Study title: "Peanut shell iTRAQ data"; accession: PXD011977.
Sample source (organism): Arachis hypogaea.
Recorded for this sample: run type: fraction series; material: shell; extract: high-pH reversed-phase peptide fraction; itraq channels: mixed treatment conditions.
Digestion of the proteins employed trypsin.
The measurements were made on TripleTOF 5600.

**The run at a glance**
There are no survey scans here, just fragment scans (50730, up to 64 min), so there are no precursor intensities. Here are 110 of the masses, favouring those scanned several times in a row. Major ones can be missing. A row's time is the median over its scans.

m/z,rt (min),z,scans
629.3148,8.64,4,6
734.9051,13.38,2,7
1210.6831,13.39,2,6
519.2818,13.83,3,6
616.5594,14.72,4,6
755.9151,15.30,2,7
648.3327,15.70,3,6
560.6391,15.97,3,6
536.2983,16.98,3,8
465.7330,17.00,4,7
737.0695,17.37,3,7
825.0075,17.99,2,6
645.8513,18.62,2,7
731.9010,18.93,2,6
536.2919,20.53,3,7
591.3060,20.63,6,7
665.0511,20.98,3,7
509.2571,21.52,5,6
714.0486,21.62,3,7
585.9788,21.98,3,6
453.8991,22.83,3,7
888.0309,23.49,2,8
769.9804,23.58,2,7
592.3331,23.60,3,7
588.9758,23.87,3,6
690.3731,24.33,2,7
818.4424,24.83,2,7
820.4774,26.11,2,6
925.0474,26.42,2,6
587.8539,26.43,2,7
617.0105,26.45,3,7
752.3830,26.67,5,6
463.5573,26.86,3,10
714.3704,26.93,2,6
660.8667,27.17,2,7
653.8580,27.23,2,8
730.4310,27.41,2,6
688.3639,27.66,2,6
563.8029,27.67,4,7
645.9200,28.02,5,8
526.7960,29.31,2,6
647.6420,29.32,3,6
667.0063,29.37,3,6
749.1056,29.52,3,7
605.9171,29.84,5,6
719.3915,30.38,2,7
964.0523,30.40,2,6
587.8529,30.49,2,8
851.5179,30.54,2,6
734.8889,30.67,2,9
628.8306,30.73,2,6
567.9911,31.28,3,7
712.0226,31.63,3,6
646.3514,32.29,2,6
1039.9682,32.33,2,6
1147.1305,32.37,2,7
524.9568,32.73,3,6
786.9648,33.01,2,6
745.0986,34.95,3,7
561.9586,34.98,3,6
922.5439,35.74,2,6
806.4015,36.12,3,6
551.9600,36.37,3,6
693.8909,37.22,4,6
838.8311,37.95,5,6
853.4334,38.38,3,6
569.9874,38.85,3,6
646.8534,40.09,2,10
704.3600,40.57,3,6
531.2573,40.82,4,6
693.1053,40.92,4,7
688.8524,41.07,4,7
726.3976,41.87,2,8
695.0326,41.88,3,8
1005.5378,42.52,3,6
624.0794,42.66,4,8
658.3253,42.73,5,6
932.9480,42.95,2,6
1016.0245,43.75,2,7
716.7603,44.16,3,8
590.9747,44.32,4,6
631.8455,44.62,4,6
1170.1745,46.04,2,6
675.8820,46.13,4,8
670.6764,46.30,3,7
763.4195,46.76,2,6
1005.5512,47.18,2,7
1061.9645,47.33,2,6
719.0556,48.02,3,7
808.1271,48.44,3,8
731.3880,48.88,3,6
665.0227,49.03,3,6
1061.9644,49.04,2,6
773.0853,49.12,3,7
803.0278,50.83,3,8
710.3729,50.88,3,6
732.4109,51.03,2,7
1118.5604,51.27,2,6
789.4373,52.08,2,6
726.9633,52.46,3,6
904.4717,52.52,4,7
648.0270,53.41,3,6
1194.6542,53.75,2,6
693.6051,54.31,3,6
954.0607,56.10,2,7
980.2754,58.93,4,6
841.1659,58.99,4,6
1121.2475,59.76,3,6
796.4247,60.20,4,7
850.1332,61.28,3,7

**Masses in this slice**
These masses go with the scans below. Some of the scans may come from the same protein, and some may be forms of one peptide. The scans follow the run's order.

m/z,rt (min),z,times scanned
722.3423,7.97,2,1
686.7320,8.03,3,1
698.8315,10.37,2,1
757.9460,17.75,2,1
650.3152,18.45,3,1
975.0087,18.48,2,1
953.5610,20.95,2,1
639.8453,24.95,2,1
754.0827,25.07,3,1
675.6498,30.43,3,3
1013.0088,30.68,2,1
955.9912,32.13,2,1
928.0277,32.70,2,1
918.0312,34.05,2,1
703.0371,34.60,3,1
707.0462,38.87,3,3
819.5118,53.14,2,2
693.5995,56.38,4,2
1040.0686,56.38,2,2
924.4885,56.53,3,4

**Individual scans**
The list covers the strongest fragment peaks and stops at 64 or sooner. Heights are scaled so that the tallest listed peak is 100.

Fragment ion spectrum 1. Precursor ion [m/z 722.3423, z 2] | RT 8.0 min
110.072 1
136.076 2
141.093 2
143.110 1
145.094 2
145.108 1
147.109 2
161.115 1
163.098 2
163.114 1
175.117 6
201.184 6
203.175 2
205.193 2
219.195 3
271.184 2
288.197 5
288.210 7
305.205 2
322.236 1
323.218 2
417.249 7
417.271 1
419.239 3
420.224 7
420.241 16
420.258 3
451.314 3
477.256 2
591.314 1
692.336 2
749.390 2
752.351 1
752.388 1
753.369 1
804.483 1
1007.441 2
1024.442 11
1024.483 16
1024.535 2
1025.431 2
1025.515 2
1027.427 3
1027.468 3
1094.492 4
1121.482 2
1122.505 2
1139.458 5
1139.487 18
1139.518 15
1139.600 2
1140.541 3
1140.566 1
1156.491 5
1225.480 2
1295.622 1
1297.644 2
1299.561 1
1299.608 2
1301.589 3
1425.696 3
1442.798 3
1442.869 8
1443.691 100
Matched peaks: 136.076 (Imm-Y); 175.117 (y1); 417.249 (y3); 420.241 (b1); 477.256 (b2); 591.314 (b3); 752.351 (y6); 1007.441 (y9-NH3); 1024.483 (y9); 1027.468 (b7); 1139.487 (b8-NH3); 1156.491 (b8)
Best hit: (itraq8)-N(deam)GNTGYDEIR
Estimated probability: 99%
Protein: transketolase (Ahy_B09g099515, A0A444XUY6)

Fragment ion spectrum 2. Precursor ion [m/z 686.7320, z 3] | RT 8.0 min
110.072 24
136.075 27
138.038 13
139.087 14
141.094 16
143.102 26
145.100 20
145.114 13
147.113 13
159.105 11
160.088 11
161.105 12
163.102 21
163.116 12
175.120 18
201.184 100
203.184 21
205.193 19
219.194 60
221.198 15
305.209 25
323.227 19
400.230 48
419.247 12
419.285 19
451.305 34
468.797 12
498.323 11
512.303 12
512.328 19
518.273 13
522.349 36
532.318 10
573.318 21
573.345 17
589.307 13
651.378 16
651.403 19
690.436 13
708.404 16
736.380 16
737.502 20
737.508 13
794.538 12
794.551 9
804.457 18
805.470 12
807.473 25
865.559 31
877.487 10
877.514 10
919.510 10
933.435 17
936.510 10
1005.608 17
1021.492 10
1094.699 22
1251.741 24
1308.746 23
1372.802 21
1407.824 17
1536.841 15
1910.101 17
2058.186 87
Matched peaks: 305.209 (tag ion); 468.797 (b4++); 512.328 (b5++); 522.349 (y2); 651.403 (y3); 737.508 (b1); 794.538 (b2); 804.457 (b11++); 807.473 (y5); 865.559 (b3); 919.510 (y6-NH3); 936.510 (y6); 1005.608 (b5-H2O); 1251.741 (b7); 1308.746 (b8); 1407.824 (b9); 1536.841 (b10)
Best hit: (itraq8)-K(itraq8)GAASVEGVEAK(itraq8)
Estimated probability: 99%
Protein: NAD(P)H dehydrogenase (quinone) (Ahy_A02g005799, A0A445DRP4)

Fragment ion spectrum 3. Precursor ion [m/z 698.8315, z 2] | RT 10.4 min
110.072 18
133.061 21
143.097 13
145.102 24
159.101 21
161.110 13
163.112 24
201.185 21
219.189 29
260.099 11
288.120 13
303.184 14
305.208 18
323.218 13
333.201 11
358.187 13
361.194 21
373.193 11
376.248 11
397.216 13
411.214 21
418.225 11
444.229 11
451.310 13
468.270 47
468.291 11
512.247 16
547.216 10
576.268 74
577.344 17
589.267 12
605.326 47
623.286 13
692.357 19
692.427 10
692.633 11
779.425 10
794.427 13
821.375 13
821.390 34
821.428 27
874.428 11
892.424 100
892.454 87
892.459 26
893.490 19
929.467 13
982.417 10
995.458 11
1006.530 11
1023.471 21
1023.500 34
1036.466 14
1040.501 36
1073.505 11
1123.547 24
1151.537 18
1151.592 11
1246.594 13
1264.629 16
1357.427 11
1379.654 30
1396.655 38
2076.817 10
Matched peaks: 110.072 (Imm-H); 133.061 (y1); 288.120 (SEA internal); 373.193 (MQL internal); 411.214 (b4++); 444.229 (AMQL internal); 468.270 (b1); 512.247 (b6++); 576.268 (b7++); 577.344 (a2); 605.326 (b2); 692.357 (b3); 874.428 (b5-H2O); 892.454 (b5); 1023.500 (b6); 1123.547 (a7); 1151.537 (b7); 1264.629 (b8)
Best hit: (itraq8)-YHSEAMQLN
Estimated probability: 99%
Protein: RRM domain-containing protein (Ahy_A08g039194, A0A445BVK4)

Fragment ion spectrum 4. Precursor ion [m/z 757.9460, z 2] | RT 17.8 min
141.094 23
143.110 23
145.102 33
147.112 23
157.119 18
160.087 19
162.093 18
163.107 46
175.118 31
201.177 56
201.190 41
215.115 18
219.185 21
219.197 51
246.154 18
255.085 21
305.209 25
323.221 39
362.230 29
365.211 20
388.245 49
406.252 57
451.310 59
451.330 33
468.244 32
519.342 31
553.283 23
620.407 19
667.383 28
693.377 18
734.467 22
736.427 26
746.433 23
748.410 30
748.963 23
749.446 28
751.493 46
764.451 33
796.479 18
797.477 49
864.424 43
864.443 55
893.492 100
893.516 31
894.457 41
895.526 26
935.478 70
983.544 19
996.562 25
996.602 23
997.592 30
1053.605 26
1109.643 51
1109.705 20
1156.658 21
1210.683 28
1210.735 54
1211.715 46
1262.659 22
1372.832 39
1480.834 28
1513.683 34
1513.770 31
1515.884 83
Matched peaks: 175.118 (y1); 246.154 (y2); 305.209 (tag ion); 519.342 (b2); 734.467 (y7-NH3); 746.433 (b5-H2O); 748.963 (p-H2O++); 749.446 (p-NH3++); 751.493 (y7); 764.451 (b5); 895.526 (y9); 996.602 (y10)
Best hit: (itraq8)-TLTGSPPVVIAR
Estimated probability: 90%
Protein: glycerophosphodiester phosphodiesterase (Ahy_A01g004650, A0A445EWP0)

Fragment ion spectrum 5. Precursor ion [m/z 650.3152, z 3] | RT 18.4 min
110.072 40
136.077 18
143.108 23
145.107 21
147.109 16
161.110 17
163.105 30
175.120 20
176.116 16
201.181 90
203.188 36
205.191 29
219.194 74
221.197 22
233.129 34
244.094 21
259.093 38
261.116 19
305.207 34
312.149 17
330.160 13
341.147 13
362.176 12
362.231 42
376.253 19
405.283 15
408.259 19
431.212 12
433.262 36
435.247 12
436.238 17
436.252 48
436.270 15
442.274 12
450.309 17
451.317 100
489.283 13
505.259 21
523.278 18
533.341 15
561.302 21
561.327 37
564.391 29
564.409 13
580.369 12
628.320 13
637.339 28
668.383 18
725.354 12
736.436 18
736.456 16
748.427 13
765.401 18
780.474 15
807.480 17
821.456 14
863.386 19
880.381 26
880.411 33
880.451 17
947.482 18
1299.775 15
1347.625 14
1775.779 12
Matched peaks: 244.094 (DAG internal); 408.259 (a1); 436.252 (b1); 451.317 (y1); 523.278 (b2); 564.409 (y2); 637.339 (b3); 736.456 (y4); 765.401 (b4); 807.480 (y5); 863.386 (b5-NH3); 880.411 (b5)
Best hit: (itraq8)-MSNQDFDAGDLK(itraq8)
Estimated probability: 99%
Protein: AIG1-type G domain-containing protein (Ahy_A02g007260, A0A445EC73)

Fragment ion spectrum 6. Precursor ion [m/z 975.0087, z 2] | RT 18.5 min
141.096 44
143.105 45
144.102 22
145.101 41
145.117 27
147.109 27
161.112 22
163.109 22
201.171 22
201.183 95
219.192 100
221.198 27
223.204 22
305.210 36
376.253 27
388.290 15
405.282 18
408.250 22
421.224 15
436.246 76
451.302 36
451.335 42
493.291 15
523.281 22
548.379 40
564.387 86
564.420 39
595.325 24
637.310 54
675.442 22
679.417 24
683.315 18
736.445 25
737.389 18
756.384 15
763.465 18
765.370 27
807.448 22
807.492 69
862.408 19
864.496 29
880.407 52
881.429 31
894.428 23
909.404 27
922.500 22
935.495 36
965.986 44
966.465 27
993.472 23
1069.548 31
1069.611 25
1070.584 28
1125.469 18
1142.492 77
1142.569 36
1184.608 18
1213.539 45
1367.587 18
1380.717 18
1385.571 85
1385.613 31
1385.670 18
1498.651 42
The same neutral mass as scan 5, in a different charge state and at about the same time. Recurring here: that scan's b1, b2, b5, y4 and y5.
Matched peaks: 305.210 (tag ion); 408.250 (a1); 436.246 (b1); 523.281 (b2); 564.387 (y2); 679.417 (y3); 736.445 (y4); 737.389 (a4); 765.370 (b4); 807.492 (y5); 862.408 (b5-H2O); 880.407 (b5); 922.500 (y6); 965.986 (p-H2O++); 966.465 (p-NH3++); 1125.469 (b7-NH3); 1142.492 (b7); 1184.608 (y8); 1213.539 (b8); 1367.587 (b10-H2O); 1385.613 (b10); 1498.651 (b11)
Best hit: (itraq8)-MSNQDFDAGDLK(itraq8)
Estimated probability: 99%
Protein: AIG1-type G domain-containing protein (Ahy_A02g007260, A0A445EC73)

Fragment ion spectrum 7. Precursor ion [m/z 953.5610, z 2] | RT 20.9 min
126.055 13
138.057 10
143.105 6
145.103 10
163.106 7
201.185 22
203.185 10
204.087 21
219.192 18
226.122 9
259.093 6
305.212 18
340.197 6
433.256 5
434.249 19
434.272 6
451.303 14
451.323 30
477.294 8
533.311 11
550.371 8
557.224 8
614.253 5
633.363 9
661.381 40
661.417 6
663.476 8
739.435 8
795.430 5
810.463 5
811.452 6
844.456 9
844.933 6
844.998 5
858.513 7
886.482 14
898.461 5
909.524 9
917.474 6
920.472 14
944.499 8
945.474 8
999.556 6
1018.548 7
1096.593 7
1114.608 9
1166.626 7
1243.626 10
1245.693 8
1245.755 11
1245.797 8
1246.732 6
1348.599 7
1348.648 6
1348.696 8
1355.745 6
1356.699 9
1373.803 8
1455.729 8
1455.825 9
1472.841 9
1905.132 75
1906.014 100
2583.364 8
Matched peaks: 305.212 (tag ion); 434.249 (b1); 451.323 (y1); 661.381 (b3); 663.476 (y3); 886.482 (b5); 1096.593 (b7-H2O); 1114.608 (b7); 1243.626 (b8); 1245.755 (y8); 1373.803 (y9); 1455.825 (b10); 1472.841 (y10)
Best hit: (itraq8)-EVQPQIDEIVK(itraq8)
Estimated probability: 99%
Protein: Isomerase (Ahy_B06g079995, A0A444YGX7)

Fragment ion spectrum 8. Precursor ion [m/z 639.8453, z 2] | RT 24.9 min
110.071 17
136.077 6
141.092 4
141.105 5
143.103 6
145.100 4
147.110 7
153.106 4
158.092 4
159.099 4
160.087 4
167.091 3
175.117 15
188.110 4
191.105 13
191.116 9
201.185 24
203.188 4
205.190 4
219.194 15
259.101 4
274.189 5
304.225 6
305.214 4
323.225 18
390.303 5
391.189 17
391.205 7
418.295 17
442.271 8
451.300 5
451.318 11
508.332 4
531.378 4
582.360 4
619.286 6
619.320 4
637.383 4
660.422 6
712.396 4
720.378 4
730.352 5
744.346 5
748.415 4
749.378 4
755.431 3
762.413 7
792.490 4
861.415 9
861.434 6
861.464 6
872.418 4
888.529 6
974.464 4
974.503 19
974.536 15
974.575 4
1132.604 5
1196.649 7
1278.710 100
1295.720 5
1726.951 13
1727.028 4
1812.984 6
Matched peaks: 158.092 (y1-NH3); 175.117 (y1); 305.214 (tag ion); 390.303 (a1); 391.189 (y3); 418.295 (b1); 531.378 (b2); 660.422 (b3); 861.434 (y7); 888.529 (b5); 1278.710 (p)
Best hit: (itraq8)-LLELDSER
Estimated probability: 55%
Protein: Glutathione synthetase (Ahy_A06g027428, A0A445CNM9), if the peptide is right

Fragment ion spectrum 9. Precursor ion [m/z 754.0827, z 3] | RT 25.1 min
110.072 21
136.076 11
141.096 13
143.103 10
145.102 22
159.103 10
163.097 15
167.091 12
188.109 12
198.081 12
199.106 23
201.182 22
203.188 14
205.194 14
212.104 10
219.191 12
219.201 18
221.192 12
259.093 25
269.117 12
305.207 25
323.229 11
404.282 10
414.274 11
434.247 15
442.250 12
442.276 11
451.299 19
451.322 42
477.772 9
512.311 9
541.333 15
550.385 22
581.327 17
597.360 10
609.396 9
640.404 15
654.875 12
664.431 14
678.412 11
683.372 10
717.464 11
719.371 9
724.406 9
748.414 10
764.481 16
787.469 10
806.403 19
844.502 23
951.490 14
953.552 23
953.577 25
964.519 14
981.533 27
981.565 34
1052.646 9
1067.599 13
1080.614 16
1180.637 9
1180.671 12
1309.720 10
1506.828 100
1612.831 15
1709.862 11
Matched peaks: 110.072 (Imm-H); 414.274 (a1); 442.276 (b1); 451.322 (y1); 541.333 (b2); 550.385 (y2); 597.360 (b8++); 640.404 (b3); 654.875 (b9++); 683.372 (b10++); 748.414 (p-NH3+++); 764.481 (y4); 787.469 (b4); 806.403 (b12++); 844.502 (b5); 981.565 (b6); 1080.614 (b7); 1180.671 (y8)
Best hit: (itraq8)-HVVFGHVIDGMDVVK(itraq8)
Estimated probability: 99%
Protein: peptidylprolyl isomerase (Ahy_B06g080826, A0A444YJ22)

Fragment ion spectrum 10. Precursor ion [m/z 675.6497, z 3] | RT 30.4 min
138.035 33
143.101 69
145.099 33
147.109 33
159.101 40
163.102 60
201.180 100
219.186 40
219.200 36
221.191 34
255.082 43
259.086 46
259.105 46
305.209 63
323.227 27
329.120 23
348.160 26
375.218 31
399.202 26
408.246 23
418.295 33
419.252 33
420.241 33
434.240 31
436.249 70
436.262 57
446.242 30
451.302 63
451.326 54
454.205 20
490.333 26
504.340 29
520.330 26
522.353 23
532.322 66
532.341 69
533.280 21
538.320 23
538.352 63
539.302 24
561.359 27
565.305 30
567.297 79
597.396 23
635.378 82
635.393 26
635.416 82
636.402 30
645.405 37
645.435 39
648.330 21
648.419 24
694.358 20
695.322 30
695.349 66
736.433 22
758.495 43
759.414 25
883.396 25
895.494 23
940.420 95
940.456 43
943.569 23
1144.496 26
Matched peaks: 305.209 (tag ion); 436.249 (b1); 451.326 (y1); 520.330 (y2-H2O); 538.352 (y2); 539.302 (a2); 567.297 (b2); 635.393 (y3); 695.349 (b3); 940.420 (b6)
Best hit: (itraq8)-MMQMGGFGMDPSK(itraq8)
Estimated probability: 99%
Protein: ER membrane protein complex subunit 3 (Ahy_A07g033144, A0A445C8C9)

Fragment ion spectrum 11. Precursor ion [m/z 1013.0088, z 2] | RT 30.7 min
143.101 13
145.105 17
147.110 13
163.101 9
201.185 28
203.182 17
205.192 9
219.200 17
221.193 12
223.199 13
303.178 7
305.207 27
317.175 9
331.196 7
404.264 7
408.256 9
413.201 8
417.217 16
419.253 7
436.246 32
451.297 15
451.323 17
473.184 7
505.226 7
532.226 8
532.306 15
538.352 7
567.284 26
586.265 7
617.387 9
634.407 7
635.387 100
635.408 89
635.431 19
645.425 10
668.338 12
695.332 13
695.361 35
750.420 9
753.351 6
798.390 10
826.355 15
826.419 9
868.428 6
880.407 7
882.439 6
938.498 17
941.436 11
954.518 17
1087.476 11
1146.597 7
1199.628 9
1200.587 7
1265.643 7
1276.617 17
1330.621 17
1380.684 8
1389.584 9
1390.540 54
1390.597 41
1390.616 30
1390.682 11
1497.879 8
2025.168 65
Same neutral mass as scan 10, in a different charge state and at about the same time. Shared peaks include that scan's b1, b2, b3, y1, y2 and y3.
Matched peaks: 408.256 (a1); 436.246 (b1); 451.323 (y1); 538.352 (y2); 567.284 (b2); 617.387 (y3-H2O); 635.408 (y3); 695.361 (b3); 750.420 (y4); 938.498 (y6); 1330.621 (y10); 1390.597 (b10)
Best hit: (itraq8)-MMQMGGFGMDPSK(itraq8)
Estimated probability: 99%
Protein: ER membrane protein complex subunit 3 (Ahy_A07g033144, A0A445C8C9)

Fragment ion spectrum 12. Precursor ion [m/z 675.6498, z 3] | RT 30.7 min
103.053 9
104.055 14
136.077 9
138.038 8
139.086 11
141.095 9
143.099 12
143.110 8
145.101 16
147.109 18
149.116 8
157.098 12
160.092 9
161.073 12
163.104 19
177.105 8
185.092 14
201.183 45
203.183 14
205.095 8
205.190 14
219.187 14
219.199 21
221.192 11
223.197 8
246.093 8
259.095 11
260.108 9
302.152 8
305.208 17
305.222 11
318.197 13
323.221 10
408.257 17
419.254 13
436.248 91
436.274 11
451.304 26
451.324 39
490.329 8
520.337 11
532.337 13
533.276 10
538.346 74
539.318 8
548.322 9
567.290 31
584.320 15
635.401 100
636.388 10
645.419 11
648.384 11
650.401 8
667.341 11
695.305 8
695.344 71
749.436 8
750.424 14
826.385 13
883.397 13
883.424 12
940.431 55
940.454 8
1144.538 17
Same precursor as scan 10 and at about the same time. Recurring here: scan 10's b1, b2, b3, b6, y1, y2 and y3.
Matched peaks: 104.055 (Imm-M); 157.098 (PS-CO internal); 185.092 (PS internal); 205.095 (GF internal); 318.197 (y3++); 408.257 (a1); 436.248 (b1); 451.324 (y1); 520.337 (y2-H2O); 538.346 (y2); 567.290 (b2); 635.401 (y3); 667.341 (a3); 695.344 (b3); 750.424 (y4); 826.385 (b4); 883.424 (b5); 940.431 (b6); 1144.538 (b8)
Best hit: (itraq8)-MMQMGGFGMDPSK(itraq8)
Estimated probability: 99%
Protein: ER membrane protein complex subunit 3 (Ahy_A07g033144, A0A445C8C9)

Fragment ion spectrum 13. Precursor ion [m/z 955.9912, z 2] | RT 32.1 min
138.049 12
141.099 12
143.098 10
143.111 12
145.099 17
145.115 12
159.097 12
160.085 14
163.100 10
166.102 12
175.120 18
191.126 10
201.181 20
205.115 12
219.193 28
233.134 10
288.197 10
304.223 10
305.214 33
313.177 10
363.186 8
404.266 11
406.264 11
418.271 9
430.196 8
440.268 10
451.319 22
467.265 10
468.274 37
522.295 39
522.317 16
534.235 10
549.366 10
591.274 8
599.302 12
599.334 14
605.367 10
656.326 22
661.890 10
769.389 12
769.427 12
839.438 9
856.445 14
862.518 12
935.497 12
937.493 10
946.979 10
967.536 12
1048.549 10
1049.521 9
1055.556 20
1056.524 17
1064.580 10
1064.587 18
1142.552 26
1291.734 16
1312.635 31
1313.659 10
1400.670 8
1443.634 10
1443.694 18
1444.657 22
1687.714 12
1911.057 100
Matched peaks: 175.120 (y1); 288.197 (y2); 468.274 (b1); 522.295 (y4); 599.302 (b2); 656.326 (b3); 769.427 (b4); 856.445 (b5); 935.497 (b6-H2O); 946.979 (p-H2O++); 1142.552 (y10); 1312.635 (y12); 1443.694 (y13)
Best hit: (itraq8)-YMGISPYGTDAYLR
Estimated probability: 99%
Protein: Mitochondrial proton/calcium exchanger protein (Ahy_B04g073608, A0A444ZQW9)

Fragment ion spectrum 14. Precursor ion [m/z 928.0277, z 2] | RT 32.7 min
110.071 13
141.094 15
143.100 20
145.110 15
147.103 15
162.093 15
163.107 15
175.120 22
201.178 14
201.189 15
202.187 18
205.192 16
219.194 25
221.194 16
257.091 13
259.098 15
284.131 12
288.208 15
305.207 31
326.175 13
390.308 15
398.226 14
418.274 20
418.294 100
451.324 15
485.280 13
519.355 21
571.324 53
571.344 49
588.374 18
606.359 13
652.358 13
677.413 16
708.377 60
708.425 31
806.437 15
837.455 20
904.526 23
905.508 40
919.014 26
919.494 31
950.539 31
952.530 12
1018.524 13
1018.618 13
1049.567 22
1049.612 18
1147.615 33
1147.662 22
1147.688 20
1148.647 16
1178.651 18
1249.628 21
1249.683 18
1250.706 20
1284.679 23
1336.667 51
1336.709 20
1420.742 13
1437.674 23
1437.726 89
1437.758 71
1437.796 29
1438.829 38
Matched peaks: 110.071 (Imm-H); 175.120 (y1); 288.208 (y2); 390.308 (a1); 418.294 (b1); 519.355 (b2); 571.344 (y4); 588.374 (b3-H2O); 677.413 (b4); 837.455 (y6); 905.508 (b6); 919.014 (p-H2O++); 919.494 (p-NH3++); 950.539 (y7); 1018.618 (b7); 1049.612 (y8); 1147.662 (b8); 1178.651 (y9); 1249.683 (y10); 1336.709 (y11); 1420.742 (y12-NH3); 1437.758 (y12)
Best hit: (itraq8)-ITSAEVLEHPWIR
Estimated probability: 99%
Protein: non-specific serine/threonine protein kinase (Ahy_A04g021220, A0A445DJR0)

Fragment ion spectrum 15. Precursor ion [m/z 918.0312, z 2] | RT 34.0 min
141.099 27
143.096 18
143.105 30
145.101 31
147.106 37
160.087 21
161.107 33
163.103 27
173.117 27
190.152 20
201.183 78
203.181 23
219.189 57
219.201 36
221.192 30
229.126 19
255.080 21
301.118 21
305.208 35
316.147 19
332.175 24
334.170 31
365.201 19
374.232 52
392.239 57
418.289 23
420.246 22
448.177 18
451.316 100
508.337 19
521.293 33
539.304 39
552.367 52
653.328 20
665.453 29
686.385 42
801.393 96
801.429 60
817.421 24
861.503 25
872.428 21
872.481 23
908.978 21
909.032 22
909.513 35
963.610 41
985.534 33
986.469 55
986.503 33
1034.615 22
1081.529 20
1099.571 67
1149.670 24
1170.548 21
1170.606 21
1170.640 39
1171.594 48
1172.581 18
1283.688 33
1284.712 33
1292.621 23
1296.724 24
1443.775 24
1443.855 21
Matched peaks: 392.239 (b1); 451.316 (y1); 521.293 (b2-H2O); 539.304 (b2); 552.367 (y2); 665.453 (y3); 686.385 (b3); 801.393 (b4); 909.032 (p-H2O++); 909.513 (p-NH3++); 963.610 (y6); 986.503 (b6); 1099.571 (b7); 1149.670 (y8); 1170.606 (b8); 1283.688 (b9); 1296.724 (y9)
Best hit: (itraq8)-SFFDANLALTK(itraq8)
Estimated probability: 99%
Protein: Glucose-1-phosphate adenylyltransferase (Ahy_A07g036278, A0A445CFS5)

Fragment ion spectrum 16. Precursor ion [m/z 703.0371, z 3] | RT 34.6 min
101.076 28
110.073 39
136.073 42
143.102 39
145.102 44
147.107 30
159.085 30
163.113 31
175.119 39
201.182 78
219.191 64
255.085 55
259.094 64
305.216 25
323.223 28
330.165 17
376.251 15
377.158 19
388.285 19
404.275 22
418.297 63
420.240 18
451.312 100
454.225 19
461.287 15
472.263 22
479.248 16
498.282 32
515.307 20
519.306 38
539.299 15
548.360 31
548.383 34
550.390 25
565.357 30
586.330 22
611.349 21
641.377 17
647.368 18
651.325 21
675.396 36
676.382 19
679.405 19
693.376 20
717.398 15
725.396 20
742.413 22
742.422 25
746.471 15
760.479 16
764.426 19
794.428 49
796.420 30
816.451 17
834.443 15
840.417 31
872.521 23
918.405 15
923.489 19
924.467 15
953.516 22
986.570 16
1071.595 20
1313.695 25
Matched peaks: 175.119 (y1); 330.165 (TLD internal); 418.297 (b1); 498.282 (y4-NH3); 515.307 (y4); 565.357 (b2); 679.405 (b3); 725.396 (y6-NH3); 742.422 (y6); 794.428 (b4); 840.417 (y7-NH3); 923.489 (b5); 953.516 (y8-NH3); 1071.595 (y9); 1313.695 (y11)
Best hit: (itraq8)-LFNDELTLDNISRPR
Estimated probability: 99%
Protein: Mitochondrial proton/calcium exchanger protein (Ahy_B04g073608, A0A444ZQW9)

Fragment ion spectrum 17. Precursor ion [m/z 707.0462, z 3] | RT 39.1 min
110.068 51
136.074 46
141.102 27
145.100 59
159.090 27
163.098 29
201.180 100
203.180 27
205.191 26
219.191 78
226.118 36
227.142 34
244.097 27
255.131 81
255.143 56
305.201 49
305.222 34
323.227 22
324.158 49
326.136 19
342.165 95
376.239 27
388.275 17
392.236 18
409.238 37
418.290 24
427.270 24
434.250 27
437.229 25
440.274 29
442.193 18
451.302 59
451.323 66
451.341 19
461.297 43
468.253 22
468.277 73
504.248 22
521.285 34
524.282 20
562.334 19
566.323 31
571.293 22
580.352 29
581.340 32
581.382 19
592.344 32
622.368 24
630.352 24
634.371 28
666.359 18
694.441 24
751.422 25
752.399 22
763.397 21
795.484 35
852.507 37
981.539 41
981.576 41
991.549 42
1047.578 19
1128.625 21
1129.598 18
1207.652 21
Matched peaks: 136.074 (Imm-Y); 159.090 (Imm-W); 226.118 (PAG internal); 440.274 (a1); 451.323 (y1); 468.277 (b1); 580.352 (y2); 694.441 (b3); 795.484 (b4); 852.507 (b5); 981.539 (b6); 991.549 (y6); 1128.625 (b7); 1207.652 (b8-H2O)
Best hit: (itraq8)-YIITGEFPAGWEK(itraq8)
Estimated probability: 99%
Protein: transketolase (Ahy_B09g099515, A0A444XUY6)

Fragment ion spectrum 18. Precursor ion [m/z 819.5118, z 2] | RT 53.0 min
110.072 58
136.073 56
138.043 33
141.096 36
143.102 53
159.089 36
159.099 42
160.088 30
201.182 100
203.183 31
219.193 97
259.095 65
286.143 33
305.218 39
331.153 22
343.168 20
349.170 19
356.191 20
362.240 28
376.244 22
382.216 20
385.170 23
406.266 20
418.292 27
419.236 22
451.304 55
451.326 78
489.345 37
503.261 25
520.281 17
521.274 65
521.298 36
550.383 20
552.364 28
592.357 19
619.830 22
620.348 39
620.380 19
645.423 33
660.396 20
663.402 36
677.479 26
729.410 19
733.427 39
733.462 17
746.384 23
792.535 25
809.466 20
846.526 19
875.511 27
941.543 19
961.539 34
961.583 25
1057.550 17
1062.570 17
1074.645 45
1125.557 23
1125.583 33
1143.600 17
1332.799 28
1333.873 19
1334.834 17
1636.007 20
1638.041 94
Matched peaks: 406.266 (b1); 451.326 (y1); 550.383 (y7-H2O++); 592.357 (a3); 620.348 (b3); 677.479 (y3); 733.427 (b4); 846.526 (b5); 961.539 (b6); 1074.645 (b7)
Best hit: (itraq8)-TDVLLDLLK(itraq8)
Estimated probability: 99%
Protein: Glucose-1-phosphate adenylyltransferase (Ahy_A07g036278, A0A445CFS5)

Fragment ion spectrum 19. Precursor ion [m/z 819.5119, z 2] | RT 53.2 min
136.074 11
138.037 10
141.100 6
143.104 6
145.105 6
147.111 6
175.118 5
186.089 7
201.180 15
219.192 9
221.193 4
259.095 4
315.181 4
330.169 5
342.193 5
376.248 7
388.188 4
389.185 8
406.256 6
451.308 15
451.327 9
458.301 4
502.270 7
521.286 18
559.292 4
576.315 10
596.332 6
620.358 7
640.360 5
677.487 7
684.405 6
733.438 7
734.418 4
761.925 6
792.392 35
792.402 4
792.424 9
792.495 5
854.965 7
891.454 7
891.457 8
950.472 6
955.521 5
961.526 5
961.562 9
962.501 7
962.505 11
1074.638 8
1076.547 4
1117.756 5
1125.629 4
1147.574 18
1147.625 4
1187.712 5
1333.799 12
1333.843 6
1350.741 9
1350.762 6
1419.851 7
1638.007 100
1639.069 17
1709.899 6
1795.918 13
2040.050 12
Same precursor as scan 18 and at about the same time. Recurring here: scan 18's b1, b3, b4, b7 and y3.
Matched peaks: 406.256 (b1); 521.286 (b2); 620.358 (b3); 677.487 (y3); 733.438 (b4); 961.562 (b6); 1074.638 (b7); 1117.756 (y7); 1187.712 (b8)
Best hit: (itraq8)-TDVLLDLLK(itraq8)
Estimated probability: 90%
Protein: Glucose-1-phosphate adenylyltransferase (Ahy_A07g036278, A0A445CFS5)

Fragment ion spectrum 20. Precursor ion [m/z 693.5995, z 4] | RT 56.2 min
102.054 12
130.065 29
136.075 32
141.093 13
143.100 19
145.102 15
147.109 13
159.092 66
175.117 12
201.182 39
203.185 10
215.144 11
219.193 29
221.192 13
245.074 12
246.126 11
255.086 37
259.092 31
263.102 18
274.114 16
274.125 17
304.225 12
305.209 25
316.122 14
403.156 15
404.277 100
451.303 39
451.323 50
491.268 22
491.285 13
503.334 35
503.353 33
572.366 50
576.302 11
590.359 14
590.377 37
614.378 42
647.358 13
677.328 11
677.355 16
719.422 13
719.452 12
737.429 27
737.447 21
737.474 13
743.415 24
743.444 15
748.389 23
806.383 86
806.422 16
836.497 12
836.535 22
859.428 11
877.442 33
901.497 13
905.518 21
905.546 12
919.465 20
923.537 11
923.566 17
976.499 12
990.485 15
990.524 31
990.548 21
Matched peaks: 102.054 (Imm-E); 136.075 (Imm-Y); 159.092 (Imm-W); 305.209 (tag ion); 404.277 (b1); 451.323 (y1); 503.353 (b2); 572.366 (b3-H2O); 590.377 (b3); 614.378 (y2); 719.452 (b4-H2O); 737.447 (b4); 743.415 (y3); 836.535 (b5); 901.497 (y5); 905.546 (b6-H2O); 923.537 (b6)
Best hit: (itraq8)-VVSFVSWELFDEQSAEYK(itraq8)
Estimated probability: 99%
Protein: transketolase (Ahy_B09g099515, A0A444XUY6)

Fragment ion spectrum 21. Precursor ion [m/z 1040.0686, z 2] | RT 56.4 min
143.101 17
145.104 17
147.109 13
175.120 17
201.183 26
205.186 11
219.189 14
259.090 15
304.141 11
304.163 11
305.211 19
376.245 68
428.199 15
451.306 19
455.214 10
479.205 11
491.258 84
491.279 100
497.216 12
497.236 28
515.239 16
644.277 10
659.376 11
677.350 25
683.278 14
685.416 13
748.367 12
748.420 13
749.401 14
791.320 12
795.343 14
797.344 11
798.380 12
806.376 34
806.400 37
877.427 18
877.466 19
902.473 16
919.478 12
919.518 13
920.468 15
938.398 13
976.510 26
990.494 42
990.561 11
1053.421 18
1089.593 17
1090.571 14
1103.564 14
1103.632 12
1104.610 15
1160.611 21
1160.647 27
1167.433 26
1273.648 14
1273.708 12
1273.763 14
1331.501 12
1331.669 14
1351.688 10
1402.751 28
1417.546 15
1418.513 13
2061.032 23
Matched peaks: 175.120 (y1); 305.211 (tag ion); 376.245 (b1); 491.279 (b2); 677.350 (b3); 806.400 (b4); 877.427 (y8); 919.478 (b5); 976.510 (y9); 1089.593 (y10); 1160.611 (y11); 1273.708 (y12); 1402.751 (y13)
Best hit: (itraq8)-ADWELALVETASNLSR
Estimated probability: 99%
Protein: L-ascorbate peroxidase (Ahy_A08g040890, A0A445C0Z0)

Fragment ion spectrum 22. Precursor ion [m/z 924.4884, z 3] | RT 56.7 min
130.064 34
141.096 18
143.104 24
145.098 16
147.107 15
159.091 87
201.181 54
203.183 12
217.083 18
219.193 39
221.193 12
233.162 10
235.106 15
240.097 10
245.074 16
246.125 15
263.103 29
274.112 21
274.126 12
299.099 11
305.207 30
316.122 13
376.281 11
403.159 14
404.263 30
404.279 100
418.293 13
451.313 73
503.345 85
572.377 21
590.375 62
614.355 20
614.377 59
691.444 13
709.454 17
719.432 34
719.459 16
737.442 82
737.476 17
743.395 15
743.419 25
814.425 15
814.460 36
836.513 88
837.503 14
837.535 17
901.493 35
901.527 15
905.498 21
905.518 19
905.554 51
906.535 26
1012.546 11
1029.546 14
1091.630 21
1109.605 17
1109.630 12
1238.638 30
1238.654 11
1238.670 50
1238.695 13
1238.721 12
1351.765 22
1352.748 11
Same neutral mass as scan 20, in a different charge state and at about the same time. Recurring here: that scan's b1, b2, b3, b4, y1, y2, y3 and y5.
Matched peaks: 159.091 (Imm-W); 235.106 (SF internal); 245.074 (DE internal); 263.103 (FD internal); 376.281 (a1); 403.159 (SWE internal); 404.279 (b1); 451.313 (y1); 503.345 (b2); 572.377 (b3-H2O); 590.375 (b3); 614.377 (y2); 709.454 (a4); 719.432 (b4-H2O); 737.442 (b4); 743.419 (y3); 814.460 (y4); 836.513 (b5); 901.493 (y5); 905.554 (b6-H2O); 1029.546 (y6); 1091.630 (b7-H2O); 1109.630 (b7); 1238.670 (b8); 1351.765 (b9)
Best hit: (itraq8)-VVSFVSWELFDEQSAEYK(itraq8)
Estimated probability: 99%
Protein: transketolase (Ahy_B09g099515, A0A444XUY6)

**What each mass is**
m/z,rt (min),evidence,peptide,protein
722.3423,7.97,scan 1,(itraq8)-N(deam)GNTGYDEIR,transketolase (A0A444XUY6)
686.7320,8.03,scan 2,(itraq8)-K(itraq8)GAASVEGVEAK(itraq8),NAD(P)H dehydrogenase (quinone) (A0A445DRP4)
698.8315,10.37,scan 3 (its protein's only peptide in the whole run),(itraq8)-YHSEAMQLN,RRM domain-containing protein (A0A445BVK4) (rests on one peptide)
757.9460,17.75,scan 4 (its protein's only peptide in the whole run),(itraq8)-TLTGSPPVVIAR,glycerophosphodiester phosphodiesterase (A0A445EWP0) (rests on one peptide)
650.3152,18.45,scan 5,(itraq8)-MSNQDFDAGDLK(itraq8),AIG1-type G domain-containing protein (A0A445EC73)
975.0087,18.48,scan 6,(itraq8)-MSNQDFDAGDLK(itraq8),AIG1-type G domain-containing protein (A0A445EC73)
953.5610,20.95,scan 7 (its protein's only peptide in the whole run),(itraq8)-EVQPQIDEIVK(itraq8),Isomerase (A0A444YGX7) (rests on one peptide)
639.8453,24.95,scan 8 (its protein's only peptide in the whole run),(itraq8)-LLELDSER (uncertain),"Glutathione synthetase (A0A445CNM9), if the peptide is right (rests on one peptide)"
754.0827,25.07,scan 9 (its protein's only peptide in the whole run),(itraq8)-HVVFGHVIDGMDVVK(itraq8),peptidylprolyl isomerase (A0A444YJ22) (rests on one peptide)
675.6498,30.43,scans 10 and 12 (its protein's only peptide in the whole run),(itraq8)-MMQMGGFGMDPSK(itraq8),ER membrane protein complex subunit 3 (A0A445C8C9) (rests on one peptide)
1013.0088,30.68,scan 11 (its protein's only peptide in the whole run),(itraq8)-MMQMGGFGMDPSK(itraq8),ER membrane protein complex subunit 3 (A0A445C8C9) (rests on one peptide)
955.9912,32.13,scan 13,(itraq8)-YMGISPYGTDAYLR,Mitochondrial proton/calcium exchanger protein (A0A444ZQW9)
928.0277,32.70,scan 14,(itraq8)-ITSAEVLEHPWIR,non-specific serine/threonine protein kinase (A0A445DJR0)
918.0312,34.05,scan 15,(itraq8)-SFFDANLALTK(itraq8),Glucose-1-phosphate adenylyltransferase (A0A445CFS5)
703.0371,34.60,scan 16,(itraq8)-LFNDELTLDNISRPR,Mitochondrial proton/calcium exchanger protein (A0A444ZQW9)
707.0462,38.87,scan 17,(itraq8)-YIITGEFPAGWEK(itraq8),transketolase (A0A444XUY6)
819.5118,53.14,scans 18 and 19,(itraq8)-TDVLLDLLK(itraq8),Glucose-1-phosphate adenylyltransferase (A0A445CFS5)
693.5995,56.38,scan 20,(itraq8)-VVSFVSWELFDEQSAEYK(itraq8),transketolase (A0A444XUY6)
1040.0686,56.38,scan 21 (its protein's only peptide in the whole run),(itraq8)-ADWELALVETASNLSR,L-ascorbate peroxidase (A0A445C0Z0) (rests on one peptide)
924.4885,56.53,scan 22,(itraq8)-VVSFVSWELFDEQSAEYK(itraq8),transketolase (A0A444XUY6)

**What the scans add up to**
- Scans 1, 17, 20 and 22: 3 peptides of transketolase (Ahy_B09g099515, A0A444XUY6). These scans cover residues 315-324, 427-439 and 678-695 of its 761 residues.
- Scans 13 and 16: 2 peptides of Mitochondrial proton/calcium exchanger protein (Ahy_B04g073608, A0A444ZQW9). These scans cover residues 951-965 and 972-985 of its 1334 residues.
- Scans 15, 18 and 19: 2 peptides of Glucose-1-phosphate adenylyltransferase (Ahy_A07g036278, A0A445CFS5). These scans cover residues 312-320 and 360-370 of its 524 residues.